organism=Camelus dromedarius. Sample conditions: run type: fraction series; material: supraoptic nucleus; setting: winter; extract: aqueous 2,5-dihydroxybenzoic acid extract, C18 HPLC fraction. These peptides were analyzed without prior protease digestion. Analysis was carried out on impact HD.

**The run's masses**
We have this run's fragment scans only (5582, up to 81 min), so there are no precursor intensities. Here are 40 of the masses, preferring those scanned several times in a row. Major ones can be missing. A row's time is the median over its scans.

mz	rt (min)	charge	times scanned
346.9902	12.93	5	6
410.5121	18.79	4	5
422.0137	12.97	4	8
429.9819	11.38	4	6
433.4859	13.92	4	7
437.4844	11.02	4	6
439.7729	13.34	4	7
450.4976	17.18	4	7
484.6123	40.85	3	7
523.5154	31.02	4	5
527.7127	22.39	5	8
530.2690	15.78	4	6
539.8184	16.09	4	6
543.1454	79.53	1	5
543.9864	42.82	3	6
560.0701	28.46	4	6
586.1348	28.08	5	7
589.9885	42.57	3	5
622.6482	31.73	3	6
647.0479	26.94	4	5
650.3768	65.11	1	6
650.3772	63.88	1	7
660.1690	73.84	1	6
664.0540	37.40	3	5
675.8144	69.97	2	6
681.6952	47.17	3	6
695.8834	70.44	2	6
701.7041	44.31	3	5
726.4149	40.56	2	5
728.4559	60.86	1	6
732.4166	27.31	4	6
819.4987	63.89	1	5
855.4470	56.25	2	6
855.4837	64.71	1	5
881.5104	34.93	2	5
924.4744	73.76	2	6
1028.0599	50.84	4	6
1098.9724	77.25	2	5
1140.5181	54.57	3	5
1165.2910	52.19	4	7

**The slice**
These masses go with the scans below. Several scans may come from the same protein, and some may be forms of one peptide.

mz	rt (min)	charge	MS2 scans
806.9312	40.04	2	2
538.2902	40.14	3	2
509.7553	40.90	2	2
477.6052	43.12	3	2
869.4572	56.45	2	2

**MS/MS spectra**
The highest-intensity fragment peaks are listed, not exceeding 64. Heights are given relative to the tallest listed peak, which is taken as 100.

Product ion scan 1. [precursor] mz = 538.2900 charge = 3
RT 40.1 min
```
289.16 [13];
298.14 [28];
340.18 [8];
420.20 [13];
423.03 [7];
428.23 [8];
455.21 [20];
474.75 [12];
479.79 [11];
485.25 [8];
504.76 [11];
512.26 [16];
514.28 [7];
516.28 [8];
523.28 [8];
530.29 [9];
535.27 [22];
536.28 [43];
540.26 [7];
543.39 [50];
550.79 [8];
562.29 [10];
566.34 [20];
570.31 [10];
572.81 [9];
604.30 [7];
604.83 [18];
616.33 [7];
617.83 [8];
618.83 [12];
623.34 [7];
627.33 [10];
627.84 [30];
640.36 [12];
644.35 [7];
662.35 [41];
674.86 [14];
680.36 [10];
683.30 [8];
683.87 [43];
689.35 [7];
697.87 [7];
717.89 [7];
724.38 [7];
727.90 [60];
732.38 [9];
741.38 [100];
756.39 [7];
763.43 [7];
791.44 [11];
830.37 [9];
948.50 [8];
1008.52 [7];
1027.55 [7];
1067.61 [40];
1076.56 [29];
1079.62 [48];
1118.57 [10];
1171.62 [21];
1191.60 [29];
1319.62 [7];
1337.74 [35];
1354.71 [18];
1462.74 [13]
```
Ion assignments:
455.21  int PELD
514.28  b10(2+)
618.83  y11-H2O(2+)
627.33  b12(2+)
627.84  y11(2+)
674.86  b13-H2O(2+)
683.87  b13(2+)
727.90  y13(2+)
732.38  b14-H2O(2+)
741.38  b14(2+)
1027.55  b10
Ranking:
* SASLGTRKPEPELDL - 99%
From: Calpastatin (Cadr_000004424, A0A5N4EBZ4)

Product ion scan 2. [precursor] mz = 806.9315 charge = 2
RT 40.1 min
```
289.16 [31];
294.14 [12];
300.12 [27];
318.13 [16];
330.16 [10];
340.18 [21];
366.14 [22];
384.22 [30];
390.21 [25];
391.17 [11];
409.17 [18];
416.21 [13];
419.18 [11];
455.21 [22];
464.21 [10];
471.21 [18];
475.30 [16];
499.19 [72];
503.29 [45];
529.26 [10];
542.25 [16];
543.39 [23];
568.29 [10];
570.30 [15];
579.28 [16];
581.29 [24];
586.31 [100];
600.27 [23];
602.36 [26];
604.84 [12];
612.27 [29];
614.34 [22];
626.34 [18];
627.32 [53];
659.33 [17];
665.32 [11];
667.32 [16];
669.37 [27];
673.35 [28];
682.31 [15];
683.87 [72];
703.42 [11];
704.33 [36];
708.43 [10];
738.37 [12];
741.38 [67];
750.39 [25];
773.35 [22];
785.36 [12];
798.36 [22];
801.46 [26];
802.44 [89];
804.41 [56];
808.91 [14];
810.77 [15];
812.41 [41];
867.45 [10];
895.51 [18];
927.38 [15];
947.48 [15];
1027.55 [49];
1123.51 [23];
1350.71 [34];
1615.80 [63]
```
Same neutral mass as scan 1, in a different charge state and at about the same time. Shared peaks include that scan's b10, b12(2+), b13(2+) and b14(2+).
Ion assignments:
340.18  int PEL
416.21  b5
455.21  int PELD
568.29  y5-H2O
586.31  y5
627.32  b12(2+)
673.35  b7
683.87  b13(2+)
741.38  b14(2+)
801.46  b8
812.41  y7
1027.55  b10
1350.71  y12-NH3
Ranking:
* SASLGTRKPEPELDL - 98%
From: Calpastatin (Cadr_000004424, A0A5N4EBZ4)

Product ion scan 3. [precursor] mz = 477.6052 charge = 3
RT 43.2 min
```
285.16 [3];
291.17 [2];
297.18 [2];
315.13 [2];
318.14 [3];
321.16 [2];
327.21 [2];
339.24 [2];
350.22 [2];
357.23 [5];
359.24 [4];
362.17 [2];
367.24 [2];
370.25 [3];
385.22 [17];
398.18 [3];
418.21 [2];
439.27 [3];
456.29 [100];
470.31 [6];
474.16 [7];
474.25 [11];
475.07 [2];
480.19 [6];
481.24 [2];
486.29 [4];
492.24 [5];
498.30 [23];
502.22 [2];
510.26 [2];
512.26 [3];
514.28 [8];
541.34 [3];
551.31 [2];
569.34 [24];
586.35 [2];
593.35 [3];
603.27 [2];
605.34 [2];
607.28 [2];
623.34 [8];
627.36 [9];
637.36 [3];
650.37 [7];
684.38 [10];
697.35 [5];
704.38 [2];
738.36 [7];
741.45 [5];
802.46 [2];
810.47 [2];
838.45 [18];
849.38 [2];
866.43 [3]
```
Ion assignments:
297.18  y5(2+)
359.24  y3
367.24  int PIR
398.18  b3-NH3
439.27  y4-NH3
456.29  y4
514.28  b4
593.35  y5
627.36  b5
650.37  y6
684.38  b6
838.45  b8
Ranking:
* (pyro)-QFRVIGPGHPIRA - 99%
From: Myelin-oligodendrocyte glycoprotein (Cadr_000022171, A0A5N4CT17)

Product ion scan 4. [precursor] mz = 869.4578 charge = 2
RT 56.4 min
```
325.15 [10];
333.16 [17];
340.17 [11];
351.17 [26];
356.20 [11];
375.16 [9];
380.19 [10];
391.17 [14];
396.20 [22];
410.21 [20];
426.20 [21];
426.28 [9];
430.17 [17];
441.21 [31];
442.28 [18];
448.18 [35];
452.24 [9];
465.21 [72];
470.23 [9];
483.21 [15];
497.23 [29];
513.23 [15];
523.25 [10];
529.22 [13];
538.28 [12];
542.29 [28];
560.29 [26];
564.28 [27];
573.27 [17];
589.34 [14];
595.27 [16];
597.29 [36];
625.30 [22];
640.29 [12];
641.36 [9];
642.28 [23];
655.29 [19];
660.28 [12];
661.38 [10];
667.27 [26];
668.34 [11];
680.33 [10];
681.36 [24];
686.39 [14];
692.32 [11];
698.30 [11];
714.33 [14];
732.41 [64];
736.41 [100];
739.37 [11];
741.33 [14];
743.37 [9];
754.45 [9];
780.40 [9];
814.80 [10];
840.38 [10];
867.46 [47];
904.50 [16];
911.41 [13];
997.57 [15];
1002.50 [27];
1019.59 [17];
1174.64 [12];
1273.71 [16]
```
Ion assignments:
333.16  y3-H2O
351.17  y3
426.28  b4
448.18  y4-NH3
465.21  y4
538.28  b10(2+)
564.28  y5
589.34  b5
736.41  b6
904.50  b8
1002.50  y10
1174.64  b11
1273.71  b12
Ranking:
* VVARYFPAGNVVNQGF - 99%
From: Golgi-associated plant pathogenesis-related protein 1 (Cadr_000015871, A0A5N4E8L9)

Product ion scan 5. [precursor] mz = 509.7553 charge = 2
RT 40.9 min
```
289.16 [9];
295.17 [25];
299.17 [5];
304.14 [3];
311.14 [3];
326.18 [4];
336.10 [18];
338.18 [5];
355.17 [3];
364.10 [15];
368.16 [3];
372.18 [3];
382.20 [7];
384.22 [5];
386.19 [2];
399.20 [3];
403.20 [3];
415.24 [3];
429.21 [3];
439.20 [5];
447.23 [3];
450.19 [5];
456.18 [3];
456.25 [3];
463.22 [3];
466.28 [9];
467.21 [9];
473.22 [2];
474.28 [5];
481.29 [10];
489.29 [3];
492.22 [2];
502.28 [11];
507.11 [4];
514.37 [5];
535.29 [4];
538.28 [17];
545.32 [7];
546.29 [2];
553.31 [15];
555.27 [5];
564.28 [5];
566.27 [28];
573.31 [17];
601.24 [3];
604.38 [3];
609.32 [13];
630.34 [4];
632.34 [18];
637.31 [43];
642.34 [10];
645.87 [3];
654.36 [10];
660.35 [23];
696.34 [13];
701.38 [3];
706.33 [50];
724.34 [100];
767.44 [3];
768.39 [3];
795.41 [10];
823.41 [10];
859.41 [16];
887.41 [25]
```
Ion assignments:
295.17  y2
304.14  b2
403.20  b3-CH4SO
502.28  b4-CH4SO
538.28  a4
566.27  b4
573.31  b5-CH4SO
609.32  a5
637.31  b5
660.35  b6-CH4SO
696.34  a6
706.33  b6-H2O
724.34  b6
823.41  b7-CH4SO
859.41  a7
887.41  b7
Ranking:
* M(ox)RYVASYL - 99%
From: Large ribosomal subunit protein P2 (Cadr_000030534, A0A5N4BXR2)

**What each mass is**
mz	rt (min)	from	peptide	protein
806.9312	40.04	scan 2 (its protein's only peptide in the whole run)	SASLGTRKPEPELDL	Calpastatin (A0A5N4EBZ4) (rests on one peptide)
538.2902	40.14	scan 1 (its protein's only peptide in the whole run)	SASLGTRKPEPELDL	Calpastatin (A0A5N4EBZ4) (rests on one peptide)
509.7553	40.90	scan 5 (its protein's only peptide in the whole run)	M(ox)RYVASYL	Large ribosomal subunit protein P2 (A0A5N4BXR2) (rests on one peptide)
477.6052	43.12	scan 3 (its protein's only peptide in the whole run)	(pyro)-QFRVIGPGHPIRA	Myelin-oligodendrocyte glycoprotein (A0A5N4CT17) (rests on one peptide)
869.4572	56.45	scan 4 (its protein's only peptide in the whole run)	VVARYFPAGNVVNQGF	Golgi-associated plant pathogenesis-related protein 1 (A0A5N4E8L9) (rests on one peptide)